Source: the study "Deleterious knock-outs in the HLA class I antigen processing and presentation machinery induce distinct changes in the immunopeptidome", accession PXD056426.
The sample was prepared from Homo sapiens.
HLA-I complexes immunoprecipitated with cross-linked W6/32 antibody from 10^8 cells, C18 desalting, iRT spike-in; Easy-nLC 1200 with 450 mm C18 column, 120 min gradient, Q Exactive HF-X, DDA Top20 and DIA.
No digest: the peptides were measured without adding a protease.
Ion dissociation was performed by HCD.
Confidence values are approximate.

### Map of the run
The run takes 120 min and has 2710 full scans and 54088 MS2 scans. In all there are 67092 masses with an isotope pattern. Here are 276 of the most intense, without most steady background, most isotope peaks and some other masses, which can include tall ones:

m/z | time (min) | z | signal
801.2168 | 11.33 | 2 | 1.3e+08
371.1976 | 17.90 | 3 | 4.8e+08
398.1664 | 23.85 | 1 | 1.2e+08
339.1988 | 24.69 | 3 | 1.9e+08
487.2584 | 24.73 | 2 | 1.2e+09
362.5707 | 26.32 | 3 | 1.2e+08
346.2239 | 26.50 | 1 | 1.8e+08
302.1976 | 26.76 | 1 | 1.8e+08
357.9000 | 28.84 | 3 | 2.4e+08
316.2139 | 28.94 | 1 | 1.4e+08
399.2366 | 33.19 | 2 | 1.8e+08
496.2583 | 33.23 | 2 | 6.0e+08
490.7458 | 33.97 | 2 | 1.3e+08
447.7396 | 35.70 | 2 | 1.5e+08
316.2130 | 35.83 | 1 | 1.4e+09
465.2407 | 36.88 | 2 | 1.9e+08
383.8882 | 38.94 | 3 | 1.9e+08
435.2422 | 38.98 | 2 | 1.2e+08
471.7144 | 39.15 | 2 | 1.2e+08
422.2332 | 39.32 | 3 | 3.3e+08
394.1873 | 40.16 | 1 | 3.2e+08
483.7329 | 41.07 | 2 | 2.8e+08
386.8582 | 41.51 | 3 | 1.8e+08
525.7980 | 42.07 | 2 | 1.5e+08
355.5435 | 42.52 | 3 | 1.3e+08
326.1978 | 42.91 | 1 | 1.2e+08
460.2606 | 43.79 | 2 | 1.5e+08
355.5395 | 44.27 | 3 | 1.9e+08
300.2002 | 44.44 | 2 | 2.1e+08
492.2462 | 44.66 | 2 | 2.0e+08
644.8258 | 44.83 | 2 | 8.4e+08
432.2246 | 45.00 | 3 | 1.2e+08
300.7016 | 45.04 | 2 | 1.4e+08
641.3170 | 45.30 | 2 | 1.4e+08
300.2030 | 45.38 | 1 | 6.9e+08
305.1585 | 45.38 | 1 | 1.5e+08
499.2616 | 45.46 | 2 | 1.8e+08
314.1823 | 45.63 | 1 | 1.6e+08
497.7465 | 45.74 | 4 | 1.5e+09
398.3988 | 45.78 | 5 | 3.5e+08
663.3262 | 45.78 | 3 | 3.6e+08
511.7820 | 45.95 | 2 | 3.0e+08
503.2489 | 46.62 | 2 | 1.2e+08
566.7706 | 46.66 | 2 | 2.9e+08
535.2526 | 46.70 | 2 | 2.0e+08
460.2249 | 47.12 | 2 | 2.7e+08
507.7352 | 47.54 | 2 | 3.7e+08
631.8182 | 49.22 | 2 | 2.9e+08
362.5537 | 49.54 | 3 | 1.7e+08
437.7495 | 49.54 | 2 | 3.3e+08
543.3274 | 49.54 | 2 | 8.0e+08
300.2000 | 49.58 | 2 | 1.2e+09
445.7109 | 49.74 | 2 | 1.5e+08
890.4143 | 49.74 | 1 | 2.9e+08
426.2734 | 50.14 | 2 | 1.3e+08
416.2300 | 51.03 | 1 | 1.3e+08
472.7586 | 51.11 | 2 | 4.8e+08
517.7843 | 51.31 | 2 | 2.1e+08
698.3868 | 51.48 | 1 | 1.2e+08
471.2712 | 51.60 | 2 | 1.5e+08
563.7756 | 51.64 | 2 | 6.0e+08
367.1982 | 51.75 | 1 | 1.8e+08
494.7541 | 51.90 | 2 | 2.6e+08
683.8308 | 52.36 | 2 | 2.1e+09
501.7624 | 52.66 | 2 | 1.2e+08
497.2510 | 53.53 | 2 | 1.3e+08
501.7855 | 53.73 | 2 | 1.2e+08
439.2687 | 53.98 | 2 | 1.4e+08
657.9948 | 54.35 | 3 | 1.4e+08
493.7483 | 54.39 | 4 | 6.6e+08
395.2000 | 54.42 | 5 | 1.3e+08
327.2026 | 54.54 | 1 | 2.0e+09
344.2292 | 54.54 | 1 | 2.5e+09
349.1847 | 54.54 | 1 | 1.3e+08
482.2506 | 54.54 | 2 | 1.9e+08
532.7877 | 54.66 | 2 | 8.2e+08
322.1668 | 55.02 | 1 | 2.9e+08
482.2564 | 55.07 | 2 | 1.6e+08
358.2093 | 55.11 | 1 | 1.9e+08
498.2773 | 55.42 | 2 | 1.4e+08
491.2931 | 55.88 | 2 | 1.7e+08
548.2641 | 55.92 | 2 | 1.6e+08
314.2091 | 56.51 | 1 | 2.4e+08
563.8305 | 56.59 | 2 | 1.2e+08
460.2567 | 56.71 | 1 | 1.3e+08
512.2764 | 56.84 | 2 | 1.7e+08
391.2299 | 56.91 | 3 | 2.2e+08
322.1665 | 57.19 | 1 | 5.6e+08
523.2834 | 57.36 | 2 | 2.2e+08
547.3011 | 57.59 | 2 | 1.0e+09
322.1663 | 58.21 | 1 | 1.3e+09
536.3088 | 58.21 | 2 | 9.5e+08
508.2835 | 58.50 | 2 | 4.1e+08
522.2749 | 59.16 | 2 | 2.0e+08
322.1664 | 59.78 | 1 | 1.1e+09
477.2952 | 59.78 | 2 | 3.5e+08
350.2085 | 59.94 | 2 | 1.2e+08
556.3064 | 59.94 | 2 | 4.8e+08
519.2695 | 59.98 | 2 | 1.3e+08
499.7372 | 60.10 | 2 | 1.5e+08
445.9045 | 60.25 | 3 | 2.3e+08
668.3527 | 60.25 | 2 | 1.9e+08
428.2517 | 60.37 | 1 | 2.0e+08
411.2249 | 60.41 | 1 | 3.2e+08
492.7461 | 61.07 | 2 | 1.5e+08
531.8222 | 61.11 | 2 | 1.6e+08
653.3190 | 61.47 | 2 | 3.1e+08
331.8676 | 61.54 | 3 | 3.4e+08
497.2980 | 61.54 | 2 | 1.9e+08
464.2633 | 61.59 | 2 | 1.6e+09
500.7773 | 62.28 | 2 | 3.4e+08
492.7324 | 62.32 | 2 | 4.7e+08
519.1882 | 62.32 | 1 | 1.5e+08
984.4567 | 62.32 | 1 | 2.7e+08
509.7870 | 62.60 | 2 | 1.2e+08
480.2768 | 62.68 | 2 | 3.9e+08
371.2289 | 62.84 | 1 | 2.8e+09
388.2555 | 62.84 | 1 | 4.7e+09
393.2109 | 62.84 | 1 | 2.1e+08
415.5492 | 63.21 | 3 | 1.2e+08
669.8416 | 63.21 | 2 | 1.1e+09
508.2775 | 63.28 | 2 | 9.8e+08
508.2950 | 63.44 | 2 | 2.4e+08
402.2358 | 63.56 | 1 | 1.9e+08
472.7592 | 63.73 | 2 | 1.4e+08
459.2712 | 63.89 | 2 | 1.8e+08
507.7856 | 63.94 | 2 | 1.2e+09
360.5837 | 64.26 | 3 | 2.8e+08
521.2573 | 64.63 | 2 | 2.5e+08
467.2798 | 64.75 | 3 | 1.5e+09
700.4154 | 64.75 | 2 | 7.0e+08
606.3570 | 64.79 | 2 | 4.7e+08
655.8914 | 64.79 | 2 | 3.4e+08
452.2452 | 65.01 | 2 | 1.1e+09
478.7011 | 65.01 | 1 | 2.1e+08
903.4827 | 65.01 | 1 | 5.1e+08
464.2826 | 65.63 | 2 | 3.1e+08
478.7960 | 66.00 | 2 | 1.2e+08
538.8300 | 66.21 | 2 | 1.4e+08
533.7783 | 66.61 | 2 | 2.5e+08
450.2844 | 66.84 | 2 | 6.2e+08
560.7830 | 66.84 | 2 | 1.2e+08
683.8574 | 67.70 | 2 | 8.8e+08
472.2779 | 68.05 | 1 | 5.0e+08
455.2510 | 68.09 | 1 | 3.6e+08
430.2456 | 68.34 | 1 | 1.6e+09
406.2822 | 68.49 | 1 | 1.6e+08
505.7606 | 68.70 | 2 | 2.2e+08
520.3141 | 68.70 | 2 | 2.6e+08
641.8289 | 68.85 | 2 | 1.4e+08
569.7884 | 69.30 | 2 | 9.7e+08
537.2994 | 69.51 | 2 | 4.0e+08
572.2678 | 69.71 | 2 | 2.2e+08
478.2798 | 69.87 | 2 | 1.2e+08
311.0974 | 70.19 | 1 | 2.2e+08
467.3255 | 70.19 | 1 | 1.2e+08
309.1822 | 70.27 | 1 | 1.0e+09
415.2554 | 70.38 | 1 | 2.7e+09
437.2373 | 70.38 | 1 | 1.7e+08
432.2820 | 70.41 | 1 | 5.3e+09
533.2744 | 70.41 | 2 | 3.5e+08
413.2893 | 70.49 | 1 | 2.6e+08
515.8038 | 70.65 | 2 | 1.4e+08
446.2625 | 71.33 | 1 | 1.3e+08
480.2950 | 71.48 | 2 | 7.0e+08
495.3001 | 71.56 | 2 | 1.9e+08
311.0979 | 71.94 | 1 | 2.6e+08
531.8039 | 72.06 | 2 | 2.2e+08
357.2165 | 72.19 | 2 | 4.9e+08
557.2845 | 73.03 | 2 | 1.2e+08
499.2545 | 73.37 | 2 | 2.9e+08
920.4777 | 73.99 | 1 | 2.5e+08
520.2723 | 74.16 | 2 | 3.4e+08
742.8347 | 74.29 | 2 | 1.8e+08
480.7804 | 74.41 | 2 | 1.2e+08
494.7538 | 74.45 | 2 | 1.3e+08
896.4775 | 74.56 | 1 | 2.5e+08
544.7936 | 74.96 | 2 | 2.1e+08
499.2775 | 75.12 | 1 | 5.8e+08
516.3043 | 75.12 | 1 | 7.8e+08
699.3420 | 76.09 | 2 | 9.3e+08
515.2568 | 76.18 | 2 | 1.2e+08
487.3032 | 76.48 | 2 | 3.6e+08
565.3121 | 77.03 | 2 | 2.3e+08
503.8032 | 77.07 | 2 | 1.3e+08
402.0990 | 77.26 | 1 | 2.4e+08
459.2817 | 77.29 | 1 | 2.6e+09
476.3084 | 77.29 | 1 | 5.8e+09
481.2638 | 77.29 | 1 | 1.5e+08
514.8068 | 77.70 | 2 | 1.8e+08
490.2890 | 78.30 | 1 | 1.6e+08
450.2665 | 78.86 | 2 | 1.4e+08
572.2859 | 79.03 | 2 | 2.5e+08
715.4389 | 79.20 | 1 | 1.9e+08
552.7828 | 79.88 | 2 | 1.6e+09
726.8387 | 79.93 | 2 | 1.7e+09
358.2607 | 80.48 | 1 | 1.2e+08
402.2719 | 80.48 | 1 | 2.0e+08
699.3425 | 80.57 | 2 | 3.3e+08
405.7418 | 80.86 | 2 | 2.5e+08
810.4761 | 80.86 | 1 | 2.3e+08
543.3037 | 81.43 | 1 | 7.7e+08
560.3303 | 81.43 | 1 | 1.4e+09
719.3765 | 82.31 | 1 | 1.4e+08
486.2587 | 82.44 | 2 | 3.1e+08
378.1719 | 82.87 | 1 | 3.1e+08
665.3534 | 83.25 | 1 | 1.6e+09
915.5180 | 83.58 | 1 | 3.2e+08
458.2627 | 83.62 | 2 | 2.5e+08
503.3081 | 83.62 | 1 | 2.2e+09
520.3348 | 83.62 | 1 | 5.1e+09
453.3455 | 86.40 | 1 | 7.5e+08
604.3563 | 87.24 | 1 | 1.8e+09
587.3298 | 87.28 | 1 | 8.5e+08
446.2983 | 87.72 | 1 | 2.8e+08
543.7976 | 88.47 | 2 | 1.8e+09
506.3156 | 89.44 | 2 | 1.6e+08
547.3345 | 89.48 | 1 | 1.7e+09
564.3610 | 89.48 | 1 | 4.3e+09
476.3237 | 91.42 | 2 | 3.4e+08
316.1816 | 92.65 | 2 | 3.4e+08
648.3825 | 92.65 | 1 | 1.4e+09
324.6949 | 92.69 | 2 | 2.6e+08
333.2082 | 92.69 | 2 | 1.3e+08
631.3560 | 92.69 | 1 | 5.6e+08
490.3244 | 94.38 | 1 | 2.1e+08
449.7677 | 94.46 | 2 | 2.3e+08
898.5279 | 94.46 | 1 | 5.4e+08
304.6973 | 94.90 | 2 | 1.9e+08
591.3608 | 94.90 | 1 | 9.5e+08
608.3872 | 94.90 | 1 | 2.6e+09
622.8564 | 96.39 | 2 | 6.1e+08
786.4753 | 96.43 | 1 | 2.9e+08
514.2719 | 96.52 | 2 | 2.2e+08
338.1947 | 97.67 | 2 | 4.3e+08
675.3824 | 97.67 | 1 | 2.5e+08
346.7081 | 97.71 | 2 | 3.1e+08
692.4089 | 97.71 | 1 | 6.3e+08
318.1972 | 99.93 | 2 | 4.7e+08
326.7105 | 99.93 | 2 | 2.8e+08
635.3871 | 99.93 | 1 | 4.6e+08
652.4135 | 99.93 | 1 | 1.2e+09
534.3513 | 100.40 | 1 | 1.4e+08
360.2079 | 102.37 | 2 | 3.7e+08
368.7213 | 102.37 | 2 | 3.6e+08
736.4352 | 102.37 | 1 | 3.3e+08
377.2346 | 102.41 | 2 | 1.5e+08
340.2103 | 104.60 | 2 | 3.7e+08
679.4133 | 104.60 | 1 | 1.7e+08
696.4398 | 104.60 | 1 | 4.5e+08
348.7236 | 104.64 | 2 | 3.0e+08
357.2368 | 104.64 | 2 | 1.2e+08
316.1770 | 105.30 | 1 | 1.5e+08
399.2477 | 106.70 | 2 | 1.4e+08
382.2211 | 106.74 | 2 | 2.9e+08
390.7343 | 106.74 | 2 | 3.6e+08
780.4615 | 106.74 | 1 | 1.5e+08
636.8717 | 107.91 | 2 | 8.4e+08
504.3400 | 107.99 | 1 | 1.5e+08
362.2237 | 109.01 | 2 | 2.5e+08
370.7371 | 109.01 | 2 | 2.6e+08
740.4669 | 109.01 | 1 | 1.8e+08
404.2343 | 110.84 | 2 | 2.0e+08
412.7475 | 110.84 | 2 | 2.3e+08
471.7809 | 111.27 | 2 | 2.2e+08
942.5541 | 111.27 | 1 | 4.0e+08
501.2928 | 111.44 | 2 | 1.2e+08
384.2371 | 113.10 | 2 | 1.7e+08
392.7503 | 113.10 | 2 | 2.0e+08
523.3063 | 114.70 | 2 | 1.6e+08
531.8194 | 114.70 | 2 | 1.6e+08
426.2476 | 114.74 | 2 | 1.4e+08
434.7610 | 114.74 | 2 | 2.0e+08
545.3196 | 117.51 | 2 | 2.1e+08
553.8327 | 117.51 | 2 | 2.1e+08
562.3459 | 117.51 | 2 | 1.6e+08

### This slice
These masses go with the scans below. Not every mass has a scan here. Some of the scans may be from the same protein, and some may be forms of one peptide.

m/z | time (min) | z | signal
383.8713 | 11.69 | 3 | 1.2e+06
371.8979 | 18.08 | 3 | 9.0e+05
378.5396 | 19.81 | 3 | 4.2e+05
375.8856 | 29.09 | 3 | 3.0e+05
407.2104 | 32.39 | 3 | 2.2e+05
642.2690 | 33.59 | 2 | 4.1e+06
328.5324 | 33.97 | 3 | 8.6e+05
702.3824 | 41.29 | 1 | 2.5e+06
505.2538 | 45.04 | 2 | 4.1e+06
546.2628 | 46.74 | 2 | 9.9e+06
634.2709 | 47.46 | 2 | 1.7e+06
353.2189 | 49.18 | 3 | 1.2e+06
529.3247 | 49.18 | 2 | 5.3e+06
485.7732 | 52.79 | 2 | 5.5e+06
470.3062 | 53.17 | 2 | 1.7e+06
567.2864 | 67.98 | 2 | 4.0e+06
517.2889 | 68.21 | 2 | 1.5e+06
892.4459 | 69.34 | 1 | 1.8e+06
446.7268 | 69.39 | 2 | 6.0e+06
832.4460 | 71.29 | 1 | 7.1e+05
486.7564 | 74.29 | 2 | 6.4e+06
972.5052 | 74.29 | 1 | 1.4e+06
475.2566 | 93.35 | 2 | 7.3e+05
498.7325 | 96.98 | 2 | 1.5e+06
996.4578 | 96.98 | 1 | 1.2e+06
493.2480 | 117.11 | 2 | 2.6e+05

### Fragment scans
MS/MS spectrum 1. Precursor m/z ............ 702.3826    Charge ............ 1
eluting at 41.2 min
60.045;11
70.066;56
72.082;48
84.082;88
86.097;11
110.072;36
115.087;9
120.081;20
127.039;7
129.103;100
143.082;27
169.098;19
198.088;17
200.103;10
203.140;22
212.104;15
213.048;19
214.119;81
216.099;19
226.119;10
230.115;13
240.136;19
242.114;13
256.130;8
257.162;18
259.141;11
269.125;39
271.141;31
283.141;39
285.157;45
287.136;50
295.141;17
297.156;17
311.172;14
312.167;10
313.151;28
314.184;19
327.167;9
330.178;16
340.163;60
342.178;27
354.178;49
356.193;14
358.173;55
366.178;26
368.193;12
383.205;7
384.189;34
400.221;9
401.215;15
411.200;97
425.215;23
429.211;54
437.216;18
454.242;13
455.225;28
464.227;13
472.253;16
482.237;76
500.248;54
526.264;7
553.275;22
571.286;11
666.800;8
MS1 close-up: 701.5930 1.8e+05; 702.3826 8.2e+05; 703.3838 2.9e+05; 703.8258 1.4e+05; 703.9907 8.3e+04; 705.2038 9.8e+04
Call: GAASAAAAL (prob. 0.75); or AAAASGAAI (prob. 0.10)
The fragments do not clearly separate these candidates.
Identified fragments, taking the likeliest candidate: [(203.140, "y2"), (200.103, "b3"), (287.136, "b4"), (358.173, "b5"), (429.211, "b6"), (500.248, "b7"), (571.286, "b8"), (269.125, "b4-H2O"), (340.163, "b5-H2O"), (411.200, "b6-H2O"), (482.237, "b7-H2O"), (553.275, "b8-H2O"), (259.141, "a4"), (330.178, "a5"), (401.215, "a6"), (472.253, "a7"), (212.104, "int. AAS-H2O"), (214.119, "int. AAA"), (230.115, "int. AAS"), (285.157, "int. AAAA"), (60.045, "imm(S)"), (86.097, "imm(L/I)")]

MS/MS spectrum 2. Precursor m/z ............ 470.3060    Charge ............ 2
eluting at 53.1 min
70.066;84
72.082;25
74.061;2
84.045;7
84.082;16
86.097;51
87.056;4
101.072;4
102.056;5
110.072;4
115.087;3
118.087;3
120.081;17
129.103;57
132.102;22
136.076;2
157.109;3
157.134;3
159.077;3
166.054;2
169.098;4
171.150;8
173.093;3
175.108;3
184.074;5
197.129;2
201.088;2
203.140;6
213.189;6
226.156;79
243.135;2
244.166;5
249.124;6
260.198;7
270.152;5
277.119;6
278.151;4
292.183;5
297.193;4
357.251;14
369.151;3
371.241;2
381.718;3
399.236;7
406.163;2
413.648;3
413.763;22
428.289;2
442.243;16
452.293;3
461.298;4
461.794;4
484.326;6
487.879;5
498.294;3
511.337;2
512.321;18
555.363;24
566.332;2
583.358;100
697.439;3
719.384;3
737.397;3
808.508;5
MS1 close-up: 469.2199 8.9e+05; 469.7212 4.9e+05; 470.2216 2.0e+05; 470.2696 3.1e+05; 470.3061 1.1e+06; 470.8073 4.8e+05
Call: REIIAPKI (prob. 0.98)
Identified fragments: [(132.102, "y1"), (260.198, "y2"), (357.251, "y3"), (428.289, "y4"), (399.236, "b3"), (512.321, "b4"), (583.358, "b5"), (292.183, "b5^2+"), (808.508, "b7"), (566.332, "b5-NH3"), (371.241, "a3"), (484.326, "a4"), (555.363, "a5"), (461.298, "precursor-H2O^2+"), (461.794, "precursor-NH3^2+"), (169.098, "int. AP"), (226.156, "int. PK"), (243.135, "int. EI"), (297.193, "int. APK"), (70.066, "imm(P)"), (84.045, "imm(E-H2O)"), (84.082, "imm(K-NH3)"), (86.097, "imm(L/I)"), (102.056, "imm(E)")]

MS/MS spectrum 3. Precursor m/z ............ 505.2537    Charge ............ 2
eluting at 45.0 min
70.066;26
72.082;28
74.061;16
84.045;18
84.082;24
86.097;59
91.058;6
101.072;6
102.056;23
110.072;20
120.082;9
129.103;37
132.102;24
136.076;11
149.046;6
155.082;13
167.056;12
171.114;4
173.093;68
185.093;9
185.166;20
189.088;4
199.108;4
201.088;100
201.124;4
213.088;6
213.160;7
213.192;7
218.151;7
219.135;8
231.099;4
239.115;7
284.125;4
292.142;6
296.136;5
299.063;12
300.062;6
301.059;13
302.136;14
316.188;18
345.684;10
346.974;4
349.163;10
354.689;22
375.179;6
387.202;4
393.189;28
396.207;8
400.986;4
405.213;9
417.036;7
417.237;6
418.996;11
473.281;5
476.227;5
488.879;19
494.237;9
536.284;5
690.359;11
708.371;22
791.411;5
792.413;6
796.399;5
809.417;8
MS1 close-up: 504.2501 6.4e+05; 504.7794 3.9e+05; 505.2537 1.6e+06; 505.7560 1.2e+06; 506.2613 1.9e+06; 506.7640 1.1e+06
Call: AETPGHTPSL (prob. 0.99)
Identified fragments: [(132.102, "y1"), (219.135, "y2"), (316.188, "y3"), (417.237, "y4"), (708.371, "y7"), (354.689, "y7^2+"), (809.417, "y8"), (405.213, "y8^2+"), (201.088, "b2"), (302.136, "b3"), (201.124, "y2-H2O"), (536.284, "y5-H2O"), (690.359, "y7-H2O"), (345.684, "y7-H2O^2+"), (791.411, "y8-H2O"), (396.207, "y8-H2O^2+"), (284.125, "b3-H2O"), (173.093, "a2"), (155.082, "int. PG"), (171.114, "int. TP-CO"), (185.093, "int. PS"), (199.108, "int. TP"), (213.088, "int. ET-H2O"), (231.099, "int. ET"), (239.115, "int. HT"), (292.142, "int. PGH"), (296.136, "int. GHT"), (393.189, "int. TPGH"), (70.066, "imm(P)"), (74.061, "imm(T)"), (84.045, "imm(E-H2O)"), (86.097, "imm(L/I)"), (102.056, "imm(E)"), (110.072, "imm(H)")]

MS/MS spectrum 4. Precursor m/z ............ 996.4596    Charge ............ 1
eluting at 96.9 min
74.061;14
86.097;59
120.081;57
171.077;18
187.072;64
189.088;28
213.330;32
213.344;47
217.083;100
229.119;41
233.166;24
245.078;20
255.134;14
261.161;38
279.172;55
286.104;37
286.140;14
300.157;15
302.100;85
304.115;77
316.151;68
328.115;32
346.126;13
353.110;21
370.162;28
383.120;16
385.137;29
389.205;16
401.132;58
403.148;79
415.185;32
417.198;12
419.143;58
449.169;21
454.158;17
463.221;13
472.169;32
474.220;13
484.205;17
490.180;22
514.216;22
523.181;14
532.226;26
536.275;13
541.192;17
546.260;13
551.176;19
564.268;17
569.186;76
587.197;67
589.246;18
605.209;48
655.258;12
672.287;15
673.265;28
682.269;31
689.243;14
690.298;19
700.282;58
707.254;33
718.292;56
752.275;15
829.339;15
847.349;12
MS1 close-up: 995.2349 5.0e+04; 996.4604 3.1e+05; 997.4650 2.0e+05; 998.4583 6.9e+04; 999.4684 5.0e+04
Call: GEDTSDLFL (prob. 0.99)
Identified fragments: [(279.172, "y2"), (187.072, "b2"), (302.100, "b3"), (403.148, "b4"), (490.180, "b5"), (605.209, "b6"), (718.292, "b7"), (261.161, "y2-H2O"), (385.137, "b4-H2O"), (472.169, "b5-H2O"), (587.197, "b6-H2O"), (700.282, "b7-H2O"), (847.349, "b8-H2O"), (690.298, "a7"), (286.104, "int. DTS-H2O"), (304.115, "int. DTS"), (316.151, "int. SDL"), (328.115, "int. EDT-H2O"), (346.126, "int. EDT"), (417.198, "int. TSDL"), (419.143, "int. DTSD"), (463.221, "int. SDLF"), (74.061, "imm(T)"), (86.097, "imm(L/I)"), (120.081, "imm(F)")]

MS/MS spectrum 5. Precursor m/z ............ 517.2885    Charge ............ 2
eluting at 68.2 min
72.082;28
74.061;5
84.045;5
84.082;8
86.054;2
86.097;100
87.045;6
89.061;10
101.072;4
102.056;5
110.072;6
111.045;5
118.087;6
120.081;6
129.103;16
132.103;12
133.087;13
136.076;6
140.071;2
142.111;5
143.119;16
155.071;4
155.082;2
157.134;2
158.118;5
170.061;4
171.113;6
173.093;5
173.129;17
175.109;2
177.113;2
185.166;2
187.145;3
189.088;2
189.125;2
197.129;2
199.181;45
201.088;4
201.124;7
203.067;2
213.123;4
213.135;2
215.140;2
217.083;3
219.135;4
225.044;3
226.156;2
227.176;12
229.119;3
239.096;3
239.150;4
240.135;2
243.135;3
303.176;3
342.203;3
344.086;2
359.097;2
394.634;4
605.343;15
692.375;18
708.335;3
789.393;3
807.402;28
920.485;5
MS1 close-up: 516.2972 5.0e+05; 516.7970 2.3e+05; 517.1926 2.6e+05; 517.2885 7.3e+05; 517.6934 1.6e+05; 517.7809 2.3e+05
Call: LLDSPYARV (prob. 0.98)
Identified fragments: [(118.087, "y1"), (605.343, "y5"), (303.176, "y5^2+"), (692.375, "y6"), (807.402, "y7"), (920.485, "y8"), (227.176, "b2"), (342.203, "b3"), (789.393, "y7-H2O"), (199.181, "a2"), (201.124, "int. LD-CO"), (203.067, "int. DS"), (229.119, "int. LD"), (72.082, "imm(V)"), (86.097, "imm(L/I)"), (136.076, "imm(Y)")]

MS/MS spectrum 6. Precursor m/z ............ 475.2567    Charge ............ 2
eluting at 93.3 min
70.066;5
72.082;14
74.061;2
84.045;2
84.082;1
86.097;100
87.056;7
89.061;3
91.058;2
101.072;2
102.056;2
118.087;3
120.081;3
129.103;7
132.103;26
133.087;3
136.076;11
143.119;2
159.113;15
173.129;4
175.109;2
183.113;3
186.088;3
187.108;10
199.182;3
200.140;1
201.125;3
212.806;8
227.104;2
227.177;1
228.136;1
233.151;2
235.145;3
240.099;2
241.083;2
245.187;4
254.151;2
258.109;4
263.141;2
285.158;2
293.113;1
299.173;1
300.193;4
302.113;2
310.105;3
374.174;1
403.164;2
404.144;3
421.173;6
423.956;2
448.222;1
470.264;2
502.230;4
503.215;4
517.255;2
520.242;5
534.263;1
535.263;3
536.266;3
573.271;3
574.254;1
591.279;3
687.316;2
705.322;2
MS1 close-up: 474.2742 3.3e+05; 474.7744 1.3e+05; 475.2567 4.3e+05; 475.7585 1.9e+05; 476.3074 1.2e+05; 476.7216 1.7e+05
Call: QEYVANLL (prob. 0.99)
Identified fragments: [(132.103, "y1"), (245.187, "y2"), (258.109, "b2"), (421.173, "b3"), (520.242, "b4"), (591.279, "b5"), (705.322, "b6"), (227.177, "y2-H2O"), (240.099, "b2-H2O"), (241.083, "b2-NH3"), (403.164, "b3-H2O"), (404.144, "b3-NH3"), (502.230, "b4-H2O"), (503.215, "b4-NH3"), (573.271, "b5-H2O"), (574.254, "b5-NH3"), (687.316, "b6-H2O"), (101.072, "a1"), (186.088, "int. AN"), (200.140, "int. NL-CO"), (228.136, "int. NL"), (235.145, "int. YV-CO"), (263.141, "int. YV"), (285.158, "int. VAN"), (293.113, "int. EY"), (299.173, "int. ANL"), (448.222, "int. YVAN"), (72.082, "imm(V)"), (84.045, "imm(E-H2O)"), (86.097, "imm(L/I)"), (87.056, "imm(N)"), (102.056, "imm(E)"), (136.076, "imm(Y)")]

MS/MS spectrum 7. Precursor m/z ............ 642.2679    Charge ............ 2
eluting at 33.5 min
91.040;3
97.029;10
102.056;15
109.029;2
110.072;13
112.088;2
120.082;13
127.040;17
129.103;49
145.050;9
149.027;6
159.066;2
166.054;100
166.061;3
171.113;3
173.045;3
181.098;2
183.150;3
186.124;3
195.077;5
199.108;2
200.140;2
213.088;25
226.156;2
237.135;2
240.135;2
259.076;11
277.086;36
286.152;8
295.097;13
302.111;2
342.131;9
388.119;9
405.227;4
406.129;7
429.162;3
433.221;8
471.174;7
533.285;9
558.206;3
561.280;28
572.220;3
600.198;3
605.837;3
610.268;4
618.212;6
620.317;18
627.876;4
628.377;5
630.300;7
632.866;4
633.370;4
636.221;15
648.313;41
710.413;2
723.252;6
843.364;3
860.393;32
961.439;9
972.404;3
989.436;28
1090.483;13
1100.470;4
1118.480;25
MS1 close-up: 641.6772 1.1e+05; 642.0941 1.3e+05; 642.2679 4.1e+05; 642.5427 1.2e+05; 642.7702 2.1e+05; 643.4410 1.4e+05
Call: REFQSPDEEM(+15.99) (prob. 0.99)
Identified fragments: [(166.054, "y1"), (295.097, "y2"), (636.221, "y5"), (723.252, "y6"), (286.152, "b2"), (433.221, "b3"), (561.280, "b4"), (648.313, "b5"), (860.393, "b7"), (989.436, "b8"), (1118.480, "b9"), (277.086, "y2-H2O"), (406.129, "y3-H2O"), (572.220, "y5-CH4SO"), (618.212, "y5-H2O"), (630.300, "b5-H2O"), (843.364, "b7-NH3"), (972.404, "b8-NH3"), (1100.470, "b9-H2O"), (405.227, "a3"), (533.285, "a4"), (620.317, "a5"), (961.439, "a8"), (1090.483, "a9"), (610.268, "precursor-CH4SO^2+"), (213.088, "int. PD"), (342.131, "int. PDE"), (429.162, "int. SPDE"), (471.174, "int. PDEE"), (102.056, "imm(E)"), (112.088, "imm(R-NH3)"), (120.082, "imm(F)")]

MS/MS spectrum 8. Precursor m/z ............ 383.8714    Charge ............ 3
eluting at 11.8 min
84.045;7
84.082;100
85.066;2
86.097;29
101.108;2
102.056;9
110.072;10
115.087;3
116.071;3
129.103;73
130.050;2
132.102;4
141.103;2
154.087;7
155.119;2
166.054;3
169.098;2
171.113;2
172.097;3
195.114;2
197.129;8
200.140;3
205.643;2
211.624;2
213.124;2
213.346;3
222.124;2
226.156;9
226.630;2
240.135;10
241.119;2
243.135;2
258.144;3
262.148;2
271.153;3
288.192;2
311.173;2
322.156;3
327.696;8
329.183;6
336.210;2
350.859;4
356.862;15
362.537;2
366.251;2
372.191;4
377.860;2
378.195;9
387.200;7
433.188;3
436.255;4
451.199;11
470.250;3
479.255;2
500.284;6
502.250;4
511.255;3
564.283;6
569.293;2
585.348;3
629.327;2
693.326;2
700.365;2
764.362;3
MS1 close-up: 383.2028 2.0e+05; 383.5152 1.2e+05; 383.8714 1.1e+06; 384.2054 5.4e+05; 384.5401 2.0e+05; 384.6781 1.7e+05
Call: KEKAEIERM(+15.99) (prob. 0.99)
Identified fragments: [(166.054, "y1"), (322.156, "y2"), (451.199, "y3"), (564.283, "y4"), (693.326, "y5"), (764.362, "y6"), (511.255, "y8^2+"), (258.144, "b2"), (387.200, "y3-CH4SO"), (433.188, "y3-H2O"), (500.284, "y4-CH4SO"), (629.327, "y5-CH4SO"), (700.365, "y6-CH4SO"), (479.255, "y8-CH4SO^2+"), (502.250, "y8-H2O^2+"), (240.135, "b2-H2O"), (241.119, "b2-NH3"), (569.293, "b5-NH3"), (101.108, "a1"), (362.537, "precursor-CH4SO^3+"), (378.195, "precursor-NH3^3+"), (311.173, "int. EKA-H2O"), (329.183, "int. EKA"), (84.045, "imm(E-H2O)"), (84.082, "imm(K-NH3)"), (86.097, "imm(L/I)"), (102.056, "imm(E)")]

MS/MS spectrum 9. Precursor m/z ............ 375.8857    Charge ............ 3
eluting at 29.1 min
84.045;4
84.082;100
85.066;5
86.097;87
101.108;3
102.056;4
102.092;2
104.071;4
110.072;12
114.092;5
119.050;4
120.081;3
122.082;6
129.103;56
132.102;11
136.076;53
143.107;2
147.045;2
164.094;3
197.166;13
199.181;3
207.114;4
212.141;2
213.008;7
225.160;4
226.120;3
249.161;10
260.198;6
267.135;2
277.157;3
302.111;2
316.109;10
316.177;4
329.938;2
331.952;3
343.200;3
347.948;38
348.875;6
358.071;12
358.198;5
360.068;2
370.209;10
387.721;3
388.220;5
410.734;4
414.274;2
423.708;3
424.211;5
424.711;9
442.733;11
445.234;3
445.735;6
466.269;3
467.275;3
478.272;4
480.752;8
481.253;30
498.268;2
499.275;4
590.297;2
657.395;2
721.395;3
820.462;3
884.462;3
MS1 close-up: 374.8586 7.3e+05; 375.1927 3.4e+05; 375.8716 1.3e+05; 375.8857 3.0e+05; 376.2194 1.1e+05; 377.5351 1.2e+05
Call: KIYDKAM(+15.99)KL (prob. 0.99)
Identified fragments: [(132.102, "y1"), (260.198, "y2"), (478.272, "y4"), (721.395, "y6"), (884.462, "y7"), (442.733, "y7^2+"), (499.275, "y8^2+"), (114.092, "y1-H2O"), (414.274, "y4-CH4SO"), (657.395, "y6-CH4SO"), (820.462, "y7-CH4SO"), (410.734, "y7-CH4SO^2+"), (467.275, "y8-CH4SO^2+"), (225.160, "b2-NH3"), (316.177, "b5-NH3^2+"), (101.108, "a1"), (370.209, "precursor-NH3^3+"), (84.082, "imm(K-NH3)"), (86.097, "imm(L/I)"), (136.076, "imm(Y)")]

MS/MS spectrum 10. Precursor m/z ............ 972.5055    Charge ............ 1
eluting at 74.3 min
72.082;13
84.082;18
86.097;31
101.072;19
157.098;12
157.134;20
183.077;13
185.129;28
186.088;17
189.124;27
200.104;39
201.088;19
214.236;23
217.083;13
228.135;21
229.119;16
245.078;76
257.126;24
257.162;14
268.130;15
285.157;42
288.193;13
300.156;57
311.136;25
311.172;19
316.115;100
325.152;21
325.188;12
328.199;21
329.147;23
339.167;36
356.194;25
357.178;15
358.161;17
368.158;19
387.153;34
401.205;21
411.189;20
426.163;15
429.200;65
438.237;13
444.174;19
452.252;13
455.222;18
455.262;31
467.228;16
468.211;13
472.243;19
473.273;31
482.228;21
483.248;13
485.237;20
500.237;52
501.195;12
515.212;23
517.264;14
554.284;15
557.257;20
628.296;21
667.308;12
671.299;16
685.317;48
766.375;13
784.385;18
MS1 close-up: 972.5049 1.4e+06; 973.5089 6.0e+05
Call: ALDEAQGVGL (prob. 0.99)
Identified fragments: [(189.124, "y2"), (288.193, "y3"), (473.273, "y5"), (185.129, "b2"), (300.156, "b3"), (429.200, "b4"), (500.237, "b5"), (628.296, "b6"), (685.317, "b7"), (784.385, "b8"), (482.228, "b5-H2O"), (667.308, "b7-H2O"), (766.375, "b8-H2O"), (157.134, "a2"), (401.205, "a4"), (472.243, "a5"), (257.126, "int. AQG"), (285.157, "int. QGV"), (311.136, "int. EAQ-H2O"), (316.115, "int. DEA"), (329.147, "int. EAQ"), (356.194, "int. AQGV"), (358.161, "int. LDE"), (444.174, "int. DEAQ"), (72.082, "imm(V)"), (86.097, "imm(L/I)"), (101.072, "imm(Q)")]

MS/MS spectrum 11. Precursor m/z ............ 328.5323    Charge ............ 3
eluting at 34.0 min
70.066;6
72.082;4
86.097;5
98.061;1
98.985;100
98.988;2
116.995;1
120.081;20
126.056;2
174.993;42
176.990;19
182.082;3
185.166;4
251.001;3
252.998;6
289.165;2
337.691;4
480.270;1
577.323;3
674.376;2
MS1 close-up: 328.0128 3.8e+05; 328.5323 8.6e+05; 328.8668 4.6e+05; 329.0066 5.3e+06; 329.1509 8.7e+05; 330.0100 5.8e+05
Call: VLPPPPRHA (prob. 0.90)
Identified fragments: [(480.270, "y4"), (577.323, "y5"), (289.165, "y5^2+"), (674.376, "y6"), (337.691, "y6^2+"), (185.166, "a2"), (70.066, "imm(P)"), (72.082, "imm(V)"), (86.097, "imm(L/I)")]

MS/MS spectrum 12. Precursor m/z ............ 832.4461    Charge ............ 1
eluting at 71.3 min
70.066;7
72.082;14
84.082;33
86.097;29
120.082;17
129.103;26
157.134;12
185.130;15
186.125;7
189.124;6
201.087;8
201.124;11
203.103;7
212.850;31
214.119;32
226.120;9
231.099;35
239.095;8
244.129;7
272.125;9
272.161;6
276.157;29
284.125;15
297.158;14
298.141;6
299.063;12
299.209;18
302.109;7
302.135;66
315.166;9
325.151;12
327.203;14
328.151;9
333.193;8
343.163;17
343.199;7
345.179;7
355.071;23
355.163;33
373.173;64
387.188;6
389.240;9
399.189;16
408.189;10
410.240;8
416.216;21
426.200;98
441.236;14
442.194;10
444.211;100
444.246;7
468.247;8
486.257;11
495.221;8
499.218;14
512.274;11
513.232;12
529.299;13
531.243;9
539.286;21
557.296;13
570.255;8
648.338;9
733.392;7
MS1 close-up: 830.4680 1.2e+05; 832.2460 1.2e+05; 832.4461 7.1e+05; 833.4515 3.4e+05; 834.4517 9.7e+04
Call: TEAAAISGL (prob. 0.98)
Identified fragments: [(189.124, "y2"), (276.157, "y3"), (389.240, "y4"), (231.099, "b2"), (302.135, "b3"), (373.173, "b4"), (444.211, "b5"), (557.296, "b6"), (355.163, "b4-H2O"), (426.200, "b5-H2O"), (539.286, "b6-H2O"), (203.103, "a2"), (345.179, "a4"), (416.216, "a5"), (529.299, "a6"), (157.134, "int. AI-CO"), (185.130, "int. AI"), (201.087, "int. EA"), (201.124, "int. IS"), (214.119, "int. AAA"), (272.125, "int. EAA"), (272.161, "int. AIS"), (327.203, "int. AAAI"), (343.163, "int. EAAA"), (343.199, "int. AAIS"), (86.097, "imm(L/I)")]

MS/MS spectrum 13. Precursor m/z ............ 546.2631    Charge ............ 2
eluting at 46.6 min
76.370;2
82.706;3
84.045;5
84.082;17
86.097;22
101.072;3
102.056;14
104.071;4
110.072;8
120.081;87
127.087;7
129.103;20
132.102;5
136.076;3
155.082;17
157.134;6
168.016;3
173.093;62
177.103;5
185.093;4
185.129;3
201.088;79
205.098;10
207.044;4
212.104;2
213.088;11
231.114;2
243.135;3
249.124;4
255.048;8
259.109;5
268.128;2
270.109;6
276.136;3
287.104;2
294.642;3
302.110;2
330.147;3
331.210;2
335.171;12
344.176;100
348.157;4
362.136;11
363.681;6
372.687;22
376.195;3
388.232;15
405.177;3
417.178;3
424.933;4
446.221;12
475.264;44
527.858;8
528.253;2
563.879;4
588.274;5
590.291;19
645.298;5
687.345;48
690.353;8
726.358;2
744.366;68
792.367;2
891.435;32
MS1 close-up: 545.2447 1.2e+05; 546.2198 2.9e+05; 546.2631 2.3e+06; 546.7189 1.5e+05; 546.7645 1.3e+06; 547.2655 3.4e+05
Call: AEFGPDSGGRV (prob. 0.99)
Identified fragments: [(331.210, "y3"), (388.232, "y4"), (475.264, "y5"), (590.291, "y6"), (687.345, "y7"), (344.176, "y7^2+"), (744.366, "y8"), (372.687, "y8^2+"), (891.435, "y9"), (446.221, "y9^2+"), (201.088, "b2"), (348.157, "b3"), (405.177, "b4"), (335.171, "y7-H2O^2+"), (726.358, "y8-H2O"), (363.681, "y8-H2O^2+"), (330.147, "b3-H2O"), (173.093, "a2"), (127.087, "int. GP-CO"), (155.082, "int. GP"), (177.103, "int. FG-CO"), (185.093, "int. PD-CO"), (205.098, "int. FG"), (213.088, "int. PD"), (270.109, "int. GPD"), (417.178, "int. FGPD"), (84.045, "imm(E-H2O)"), (102.056, "imm(E)"), (120.081, "imm(F)")]

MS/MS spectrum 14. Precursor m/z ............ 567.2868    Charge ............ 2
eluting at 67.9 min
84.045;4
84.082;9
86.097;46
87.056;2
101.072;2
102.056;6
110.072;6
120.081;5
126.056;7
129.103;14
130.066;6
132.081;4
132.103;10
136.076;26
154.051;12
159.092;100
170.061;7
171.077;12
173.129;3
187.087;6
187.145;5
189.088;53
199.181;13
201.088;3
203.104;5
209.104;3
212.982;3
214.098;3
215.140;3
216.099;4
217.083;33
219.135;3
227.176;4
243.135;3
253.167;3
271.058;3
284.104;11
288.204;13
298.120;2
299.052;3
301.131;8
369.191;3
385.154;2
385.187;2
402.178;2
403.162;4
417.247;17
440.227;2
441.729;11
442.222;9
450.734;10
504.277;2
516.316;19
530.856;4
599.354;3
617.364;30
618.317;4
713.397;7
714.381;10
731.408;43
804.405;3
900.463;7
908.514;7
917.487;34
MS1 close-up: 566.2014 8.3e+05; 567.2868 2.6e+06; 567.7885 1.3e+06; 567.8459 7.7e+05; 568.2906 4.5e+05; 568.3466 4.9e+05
Call: SEWNTVERL (prob. 0.99)
Identified fragments: [(132.103, "y1"), (288.204, "y2"), (417.247, "y3"), (516.316, "y4"), (617.364, "y5"), (731.408, "y6"), (917.487, "y7"), (217.083, "b2"), (403.162, "b3"), (599.354, "y5-H2O"), (713.397, "y6-H2O"), (714.381, "y6-NH3"), (900.463, "y7-NH3"), (450.734, "y7-NH3^2+"), (385.154, "b3-H2O"), (189.088, "a2"), (216.099, "int. NT"), (301.131, "int. WN"), (402.178, "int. WNT"), (84.045, "imm(E-H2O)"), (86.097, "imm(L/I)"), (87.056, "imm(N)"), (102.056, "imm(E)"), (159.092, "imm(W)")]

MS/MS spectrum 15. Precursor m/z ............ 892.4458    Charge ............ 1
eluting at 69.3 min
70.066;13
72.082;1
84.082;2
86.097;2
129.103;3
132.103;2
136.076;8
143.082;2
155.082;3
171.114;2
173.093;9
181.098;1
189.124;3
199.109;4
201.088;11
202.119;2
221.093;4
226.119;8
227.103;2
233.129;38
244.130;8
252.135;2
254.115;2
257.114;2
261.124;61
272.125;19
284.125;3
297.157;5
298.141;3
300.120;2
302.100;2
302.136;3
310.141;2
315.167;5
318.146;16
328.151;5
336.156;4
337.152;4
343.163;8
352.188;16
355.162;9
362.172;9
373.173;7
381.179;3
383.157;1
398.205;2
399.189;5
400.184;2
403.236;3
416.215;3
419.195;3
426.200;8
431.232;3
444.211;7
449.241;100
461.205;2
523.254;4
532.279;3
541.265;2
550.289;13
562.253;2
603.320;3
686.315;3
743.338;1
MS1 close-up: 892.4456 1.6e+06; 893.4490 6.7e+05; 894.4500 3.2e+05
Call: AEAATPYGI (prob. 0.99)
Identified fragments: [(132.103, "y1"), (189.124, "y2"), (352.188, "y3"), (449.241, "y4"), (550.289, "y5"), (201.088, "b2"), (272.125, "b3"), (343.163, "b4"), (444.211, "b5"), (541.265, "b6"), (171.114, "y2-H2O"), (431.232, "y4-H2O"), (532.279, "y5-H2O"), (603.320, "y6-H2O"), (426.200, "b5-H2O"), (523.254, "b6-H2O"), (686.315, "b7-H2O"), (743.338, "b8-H2O"), (173.093, "a2"), (244.130, "a3"), (315.167, "a4"), (416.215, "a5"), (143.082, "int. AA"), (181.098, "int. TP-H2O"), (199.109, "int. TP"), (221.093, "int. YG"), (233.129, "int. PY-CO"), (261.124, "int. PY"), (318.146, "int. PYG"), (362.172, "int. TPY"), (373.173, "int. EAAT"), (419.195, "int. TPYG"), (70.066, "imm(P)"), (86.097, "imm(L/I)"), (136.076, "imm(Y)")]

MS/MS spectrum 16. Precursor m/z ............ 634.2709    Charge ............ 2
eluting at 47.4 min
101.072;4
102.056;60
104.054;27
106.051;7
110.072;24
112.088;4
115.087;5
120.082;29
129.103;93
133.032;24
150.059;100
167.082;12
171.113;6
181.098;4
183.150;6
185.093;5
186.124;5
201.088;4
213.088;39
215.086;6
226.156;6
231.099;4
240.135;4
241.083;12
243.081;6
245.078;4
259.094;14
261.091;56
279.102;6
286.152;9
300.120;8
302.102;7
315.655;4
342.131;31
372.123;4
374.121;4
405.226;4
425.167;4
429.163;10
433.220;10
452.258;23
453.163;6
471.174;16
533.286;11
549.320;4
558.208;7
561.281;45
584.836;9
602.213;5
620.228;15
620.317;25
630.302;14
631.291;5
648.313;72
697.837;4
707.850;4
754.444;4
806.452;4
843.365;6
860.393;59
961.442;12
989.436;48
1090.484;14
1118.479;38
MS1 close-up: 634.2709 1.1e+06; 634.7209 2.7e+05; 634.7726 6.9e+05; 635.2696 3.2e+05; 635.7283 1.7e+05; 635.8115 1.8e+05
Relative to scan 7, this peptide measures about 15.99 Da lighter. Shared peaks include scan 7's b2, b3, b4, b5, b7, b8 and b9. Shifted by that mass: that scan's y1 to 150.059, y2 to 279.102, y5 to 620.228.
Call: REFQSPDEEM (prob. 0.99)
Identified fragments: [(150.059, "y1"), (279.102, "y2"), (620.228, "y5"), (286.152, "b2"), (433.220, "b3"), (561.281, "b4"), (648.313, "b5"), (860.393, "b7"), (989.436, "b8"), (1118.479, "b9"), (261.091, "y2-H2O"), (602.213, "y5-H2O"), (630.302, "b5-H2O"), (631.291, "b5-NH3"), (315.655, "b5-H2O^2+"), (843.365, "b7-NH3"), (405.226, "a3"), (533.286, "a4"), (620.317, "a5"), (961.442, "a8"), (1090.484, "a9"), (167.082, "int. SP-H2O"), (185.093, "int. SP"), (213.088, "int. PD"), (231.099, "int. EE-CO"), (241.083, "int. EE-H2O"), (245.078, "int. DE"), (259.094, "int. EE"), (300.120, "int. SPD"), (342.131, "int. PDE"), (374.121, "int. DEE"), (429.163, "int. SPDE"), (471.174, "int. PDEE"), (101.072, "imm(Q)"), (102.056, "imm(E)"), (104.054, "imm(M)"), (112.088, "imm(R-NH3)"), (120.082, "imm(F)")]

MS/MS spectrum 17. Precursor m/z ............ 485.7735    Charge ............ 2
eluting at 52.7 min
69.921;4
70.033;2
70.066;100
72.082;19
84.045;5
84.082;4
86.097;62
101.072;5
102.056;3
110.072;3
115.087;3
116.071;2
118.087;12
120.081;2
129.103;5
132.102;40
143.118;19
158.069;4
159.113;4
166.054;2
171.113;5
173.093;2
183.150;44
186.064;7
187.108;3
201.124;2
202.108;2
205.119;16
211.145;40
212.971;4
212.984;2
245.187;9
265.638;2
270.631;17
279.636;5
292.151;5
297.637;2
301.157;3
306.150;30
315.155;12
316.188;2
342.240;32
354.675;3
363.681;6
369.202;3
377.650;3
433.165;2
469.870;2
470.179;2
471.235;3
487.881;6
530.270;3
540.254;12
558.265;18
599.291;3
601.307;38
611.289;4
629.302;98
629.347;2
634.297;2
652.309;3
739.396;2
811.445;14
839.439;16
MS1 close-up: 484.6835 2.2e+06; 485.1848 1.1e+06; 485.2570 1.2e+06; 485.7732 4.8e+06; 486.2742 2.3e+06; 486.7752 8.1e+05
Call: REGQSAPLL (prob. 0.99)
Identified fragments: [(132.102, "y1"), (245.187, "y2"), (342.240, "y3"), (471.235, "b4"), (558.265, "b5"), (279.636, "b5^2+"), (629.302, "b6"), (315.155, "b6^2+"), (363.681, "b7^2+"), (839.439, "b8"), (540.254, "b5-H2O"), (270.631, "b5-H2O^2+"), (611.289, "b6-H2O"), (306.150, "b6-H2O^2+"), (354.675, "b7-H2O^2+"), (530.270, "a5"), (601.307, "a6"), (811.445, "a8"), (183.150, "int. PL-CO"), (211.145, "int. PL"), (70.066, "imm(P)"), (84.045, "imm(E-H2O)"), (86.097, "imm(L/I)"), (101.072, "imm(Q)"), (102.056, "imm(E)")]

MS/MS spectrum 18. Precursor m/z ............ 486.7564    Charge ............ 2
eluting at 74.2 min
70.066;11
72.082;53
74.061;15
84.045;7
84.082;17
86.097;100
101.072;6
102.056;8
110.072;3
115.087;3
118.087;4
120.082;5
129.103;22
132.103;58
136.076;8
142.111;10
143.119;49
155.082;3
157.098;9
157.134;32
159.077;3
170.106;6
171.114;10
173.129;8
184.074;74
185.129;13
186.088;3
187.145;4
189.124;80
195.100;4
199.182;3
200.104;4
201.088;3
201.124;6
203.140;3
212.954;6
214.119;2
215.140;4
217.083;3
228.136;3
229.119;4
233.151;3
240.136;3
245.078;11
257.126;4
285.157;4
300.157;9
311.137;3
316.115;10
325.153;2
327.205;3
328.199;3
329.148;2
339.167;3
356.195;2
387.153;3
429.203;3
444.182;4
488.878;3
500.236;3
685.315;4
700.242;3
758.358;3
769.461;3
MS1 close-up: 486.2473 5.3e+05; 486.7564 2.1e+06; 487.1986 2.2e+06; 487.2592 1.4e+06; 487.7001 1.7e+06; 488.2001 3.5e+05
The same neutral mass as scan 10, in a different charge state and at about the same time. Recurring here: scan 10's b2, b3, b4, b5, b7 and y2.
Call: ALDEAQGVGL (prob. 0.99)
Identified fragments: [(132.103, "y1"), (189.124, "y2"), (185.129, "b2"), (300.157, "b3"), (429.203, "b4"), (500.236, "b5"), (685.315, "b7"), (171.114, "y2-H2O"), (327.205, "y4-H2O"), (157.134, "a2"), (129.103, "int. GV-CO"), (157.098, "int. GV"), (186.088, "int. QG"), (200.104, "int. AQ"), (201.088, "int. EA"), (201.124, "int. LD-CO"), (214.119, "int. GVG"), (217.083, "int. DE-CO"), (229.119, "int. LD"), (245.078, "int. DE"), (257.126, "int. AQG"), (285.157, "int. QGV"), (311.137, "int. EAQ-H2O"), (316.115, "int. DEA"), (329.148, "int. EAQ"), (356.195, "int. AQGV"), (72.082, "imm(V)"), (84.045, "imm(E-H2O)"), (86.097, "imm(L/I)"), (101.072, "imm(Q)"), (102.056, "imm(E)")]

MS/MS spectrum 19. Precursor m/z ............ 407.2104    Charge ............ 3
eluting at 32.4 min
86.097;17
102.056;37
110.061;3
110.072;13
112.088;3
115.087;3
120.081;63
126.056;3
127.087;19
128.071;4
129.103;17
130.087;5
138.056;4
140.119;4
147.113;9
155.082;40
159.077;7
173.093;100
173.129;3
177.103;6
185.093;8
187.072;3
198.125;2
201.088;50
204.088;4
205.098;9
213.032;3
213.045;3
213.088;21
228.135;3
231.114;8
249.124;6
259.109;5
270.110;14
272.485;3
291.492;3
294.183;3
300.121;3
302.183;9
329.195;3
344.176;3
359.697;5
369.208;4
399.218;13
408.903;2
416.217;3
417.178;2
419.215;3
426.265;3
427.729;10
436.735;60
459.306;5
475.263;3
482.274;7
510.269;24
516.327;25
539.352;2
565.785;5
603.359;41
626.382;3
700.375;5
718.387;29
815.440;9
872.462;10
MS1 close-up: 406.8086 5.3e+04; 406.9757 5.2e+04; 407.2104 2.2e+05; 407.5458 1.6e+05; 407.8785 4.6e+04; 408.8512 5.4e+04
Relative to scan 13, this peptide measures about 128.10 Da heavier. Shared peaks include scan 13's b2. Shifted by that mass: that scan's y3 to 459.306 (y4 here), y4 to 516.327 (y5 here), y5 to 603.359 (y6 here), y6 to 718.387 (y7 here), y7 to 815.440 (y8 here).
Call: AEFGPDSGGRVK (prob. 0.99)
Identified fragments: [(147.113, "y1"), (459.306, "y4"), (516.327, "y5"), (603.359, "y6"), (302.183, "y6^2+"), (718.387, "y7"), (359.697, "y7^2+"), (815.440, "y8"), (872.462, "y9"), (436.735, "y9^2+"), (291.492, "y9^3+"), (510.269, "y10^2+"), (201.088, "b2"), (129.103, "y1-H2O"), (130.087, "y1-NH3"), (700.375, "y7-H2O"), (399.218, "y8-H2O^2+"), (427.729, "y9-H2O^2+"), (565.785, "y11-H2O^2+"), (173.093, "a2"), (127.087, "int. GP-CO"), (155.082, "int. GP"), (177.103, "int. FG-CO"), (185.093, "int. PD-CO"), (205.098, "int. FG"), (213.088, "int. PD"), (270.110, "int. GPD"), (300.121, "int. PDS"), (417.178, "int. FGPD"), (102.056, "imm(E)"), (112.088, "imm(R-NH3)"), (120.081, "imm(F)")]

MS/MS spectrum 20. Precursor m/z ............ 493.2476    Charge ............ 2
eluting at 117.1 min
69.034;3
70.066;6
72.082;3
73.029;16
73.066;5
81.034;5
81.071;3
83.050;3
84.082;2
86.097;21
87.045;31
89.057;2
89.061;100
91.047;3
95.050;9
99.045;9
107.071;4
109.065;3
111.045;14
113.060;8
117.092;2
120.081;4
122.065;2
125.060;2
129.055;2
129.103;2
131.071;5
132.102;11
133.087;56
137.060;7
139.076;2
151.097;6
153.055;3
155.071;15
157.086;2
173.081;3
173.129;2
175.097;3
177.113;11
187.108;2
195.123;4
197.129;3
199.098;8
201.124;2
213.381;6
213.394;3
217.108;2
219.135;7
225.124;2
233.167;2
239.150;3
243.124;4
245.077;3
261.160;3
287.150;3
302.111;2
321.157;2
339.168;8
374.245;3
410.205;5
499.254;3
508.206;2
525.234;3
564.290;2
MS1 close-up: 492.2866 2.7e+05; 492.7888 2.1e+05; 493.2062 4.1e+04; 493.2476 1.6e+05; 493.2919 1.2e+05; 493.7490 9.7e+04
Call: (-17.03)-QLNADEISL (prob. 0.90)
Identified fragments: [(132.102, "y1"), (219.135, "y2"), (225.124, "b2"), (339.168, "b3"), (410.205, "b4"), (525.234, "b5"), (201.124, "y2-H2O"), (321.157, "b3-H2O"), (508.206, "b5-NH3"), (197.129, "a2"), (86.097, "imm(L/I)")]

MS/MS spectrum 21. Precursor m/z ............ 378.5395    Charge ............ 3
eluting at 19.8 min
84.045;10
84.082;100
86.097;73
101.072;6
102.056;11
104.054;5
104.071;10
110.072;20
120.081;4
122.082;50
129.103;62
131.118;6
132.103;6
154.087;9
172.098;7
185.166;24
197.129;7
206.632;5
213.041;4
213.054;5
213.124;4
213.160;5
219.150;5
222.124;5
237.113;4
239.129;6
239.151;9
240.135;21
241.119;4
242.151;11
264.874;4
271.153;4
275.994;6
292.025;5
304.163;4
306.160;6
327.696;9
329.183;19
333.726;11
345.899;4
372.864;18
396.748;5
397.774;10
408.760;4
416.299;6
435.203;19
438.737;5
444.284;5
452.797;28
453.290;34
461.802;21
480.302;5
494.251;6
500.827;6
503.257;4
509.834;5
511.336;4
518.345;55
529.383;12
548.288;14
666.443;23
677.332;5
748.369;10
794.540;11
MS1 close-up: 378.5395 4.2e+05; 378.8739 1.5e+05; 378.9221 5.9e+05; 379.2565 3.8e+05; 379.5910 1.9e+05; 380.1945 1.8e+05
Relative to scan 8, this peptide measures about 16.00 Da lighter. Shifted by that mass: scan 8's y2 to 306.160, y3 to 435.203, y4 to 548.288, y5 to 677.332, y6 to 748.369.
Call: KEKAEIERM (prob. 0.99)
Identified fragments: [(306.160, "y2"), (435.203, "y3"), (548.288, "y4"), (677.332, "y5"), (748.369, "y6"), (438.737, "y7^2+"), (503.257, "y8^2+"), (494.251, "y8-H2O^2+"), (240.135, "b2-H2O"), (241.119, "b2-NH3"), (372.864, "precursor-NH3^3+"), (329.183, "int. EKA"), (84.045, "imm(E-H2O)"), (84.082, "imm(K-NH3)"), (86.097, "imm(L/I)"), (102.056, "imm(E)"), (104.054, "imm(M)")]
Probable second peptide in the scan: VLQKHLRKL/3 at m/z 378.92, with y1 132.103, b2 213.160, y3 416.299, y4 529.383, y5 666.443, y6 794.540

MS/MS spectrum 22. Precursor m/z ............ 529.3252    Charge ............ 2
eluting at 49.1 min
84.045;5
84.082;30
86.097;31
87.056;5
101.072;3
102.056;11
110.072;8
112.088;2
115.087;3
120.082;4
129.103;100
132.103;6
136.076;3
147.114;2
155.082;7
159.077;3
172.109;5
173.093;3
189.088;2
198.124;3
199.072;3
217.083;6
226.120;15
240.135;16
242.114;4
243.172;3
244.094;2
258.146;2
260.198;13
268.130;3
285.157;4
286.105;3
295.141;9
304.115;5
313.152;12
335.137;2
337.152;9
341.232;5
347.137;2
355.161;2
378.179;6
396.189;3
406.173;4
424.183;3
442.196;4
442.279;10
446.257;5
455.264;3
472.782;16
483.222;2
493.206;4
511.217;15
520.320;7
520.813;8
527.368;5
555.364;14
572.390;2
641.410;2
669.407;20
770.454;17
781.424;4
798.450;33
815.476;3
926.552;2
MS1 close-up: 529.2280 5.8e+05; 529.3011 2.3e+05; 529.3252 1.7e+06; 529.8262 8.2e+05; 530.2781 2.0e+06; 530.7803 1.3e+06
Call: RLATLNEKL (prob. 0.99)
Identified fragments: [(132.103, "y1"), (260.198, "y2"), (341.232, "b3"), (442.279, "b4"), (555.364, "b5"), (669.407, "b6"), (798.450, "b7"), (926.552, "b8"), (243.172, "y2-NH3"), (781.424, "b7-NH3"), (455.264, "b8-NH3^2+"), (527.368, "a5"), (641.410, "a6"), (770.454, "a7"), (520.320, "precursor-H2O^2+"), (520.813, "precursor-NH3^2+"), (84.045, "imm(E-H2O)"), (84.082, "imm(K-NH3)"), (86.097, "imm(L/I)"), (87.056, "imm(N)"), (102.056, "imm(E)"), (112.088, "imm(R-NH3)")]

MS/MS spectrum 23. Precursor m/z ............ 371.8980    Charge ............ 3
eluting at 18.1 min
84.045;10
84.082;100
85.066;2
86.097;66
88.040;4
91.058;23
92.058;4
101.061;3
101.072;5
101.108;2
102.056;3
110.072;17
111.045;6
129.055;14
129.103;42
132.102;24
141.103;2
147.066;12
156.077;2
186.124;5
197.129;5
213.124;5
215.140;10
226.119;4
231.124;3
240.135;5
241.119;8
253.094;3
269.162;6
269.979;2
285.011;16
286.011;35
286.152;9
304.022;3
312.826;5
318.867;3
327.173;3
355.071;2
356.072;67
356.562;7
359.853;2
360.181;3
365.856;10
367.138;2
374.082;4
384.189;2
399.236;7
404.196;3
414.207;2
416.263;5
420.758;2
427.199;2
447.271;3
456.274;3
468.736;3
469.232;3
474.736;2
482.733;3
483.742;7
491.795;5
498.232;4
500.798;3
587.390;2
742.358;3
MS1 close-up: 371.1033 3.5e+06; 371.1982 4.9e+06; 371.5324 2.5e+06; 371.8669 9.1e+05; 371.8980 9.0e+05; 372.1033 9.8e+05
Call: REIQGKKAAL (prob. 0.99)
Identified fragments: [(132.102, "y1"), (587.390, "y6"), (286.152, "b2"), (399.236, "b3"), (420.758, "b7^2+"), (456.274, "b8^2+"), (491.795, "b9^2+"), (447.271, "b8-H2O^2+"), (84.045, "imm(E-H2O)"), (84.082, "imm(K-NH3)"), (86.097, "imm(L/I)"), (101.072, "imm(Q)"), (101.108, "imm(K)"), (102.056, "imm(E)")]

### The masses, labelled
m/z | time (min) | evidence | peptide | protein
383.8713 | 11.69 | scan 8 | KEKAEIERM(+15.99) | MFAP1
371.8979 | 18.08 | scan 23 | REIQGKKAAL | SF3B1
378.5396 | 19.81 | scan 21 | KEKAEIERM | MFAP1
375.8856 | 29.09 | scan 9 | KIYDKAM(+15.99)KL | DLG3
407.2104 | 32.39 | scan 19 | AEFGPDSGGRVK | YEATS4
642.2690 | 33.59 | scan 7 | REFQSPDEEM(+15.99) | SF3B1
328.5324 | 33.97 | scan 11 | VLPPPPRHA | KCNH2
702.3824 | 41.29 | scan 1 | GAASAAAAL (uncertain) | -
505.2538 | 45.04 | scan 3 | AETPGHTPSL | SF3B1
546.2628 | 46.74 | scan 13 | AEFGPDSGGRV | YEATS4
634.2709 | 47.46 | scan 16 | REFQSPDEEM | SF3B1
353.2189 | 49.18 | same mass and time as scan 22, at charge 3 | RLATLNEKL | BRK1
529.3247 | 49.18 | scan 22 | RLATLNEKL | BRK1
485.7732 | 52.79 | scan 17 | REGQSAPLL | BBS1
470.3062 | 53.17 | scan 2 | REIIAPKI | KCNH2
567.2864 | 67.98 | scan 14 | SEWNTVERL | PES1
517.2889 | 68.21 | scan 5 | LLDSPYARV | HEATR5B
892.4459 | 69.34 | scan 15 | AEAATPYGI | SF3B1
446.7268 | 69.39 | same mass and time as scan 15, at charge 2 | AEAATPYGI | SF3B1
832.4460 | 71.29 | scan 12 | TEAAAISGL | HEATR5B
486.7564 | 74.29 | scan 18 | ALDEAQGVGL | SF3B1
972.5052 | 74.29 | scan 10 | ALDEAQGVGL | SF3B1
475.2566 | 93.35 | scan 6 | QEYVANLL | XPO1
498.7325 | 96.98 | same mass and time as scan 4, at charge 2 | GEDTSDLFL | XPO1
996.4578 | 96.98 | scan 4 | GEDTSDLFL | XPO1
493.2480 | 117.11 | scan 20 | (-17.03)-QLNADEISL | EIF4G2

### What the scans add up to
- Scans 2 and 11: 2 peptides of Voltage-gated inwardly rectifying potassium channel KCNH2 (KCNH2, Q12809). These scans cover residues 295-303 and 356-363 of its 1159 residues.
- Scans 3, 7, 10, 15, 16, 18 and 23: 5 peptides of Splicing factor 3B subunit 1 (SF3B1, O75533). These scans cover residues 16-33, 221-230, 713-721 and 775-784 of its 1304 residues.
- Scans 4 and 6: 2 peptides of Exportin-1 (XPO1, O14980). These scans cover residues 975-982 and 1027-1035 of its 1071 residues.
- Scans 5 and 12: 2 peptides of HEAT repeat-containing protein 5B (HEATR5B, Q9P2D3). These scans cover residues 1550-1558 and 1621-1629 of its 2071 residues.
- Scans 13 and 19: 2 peptides of YEATS domain-containing protein 4 (YEATS4, O95619). These scans cover residues 6-17 of its 227 residues.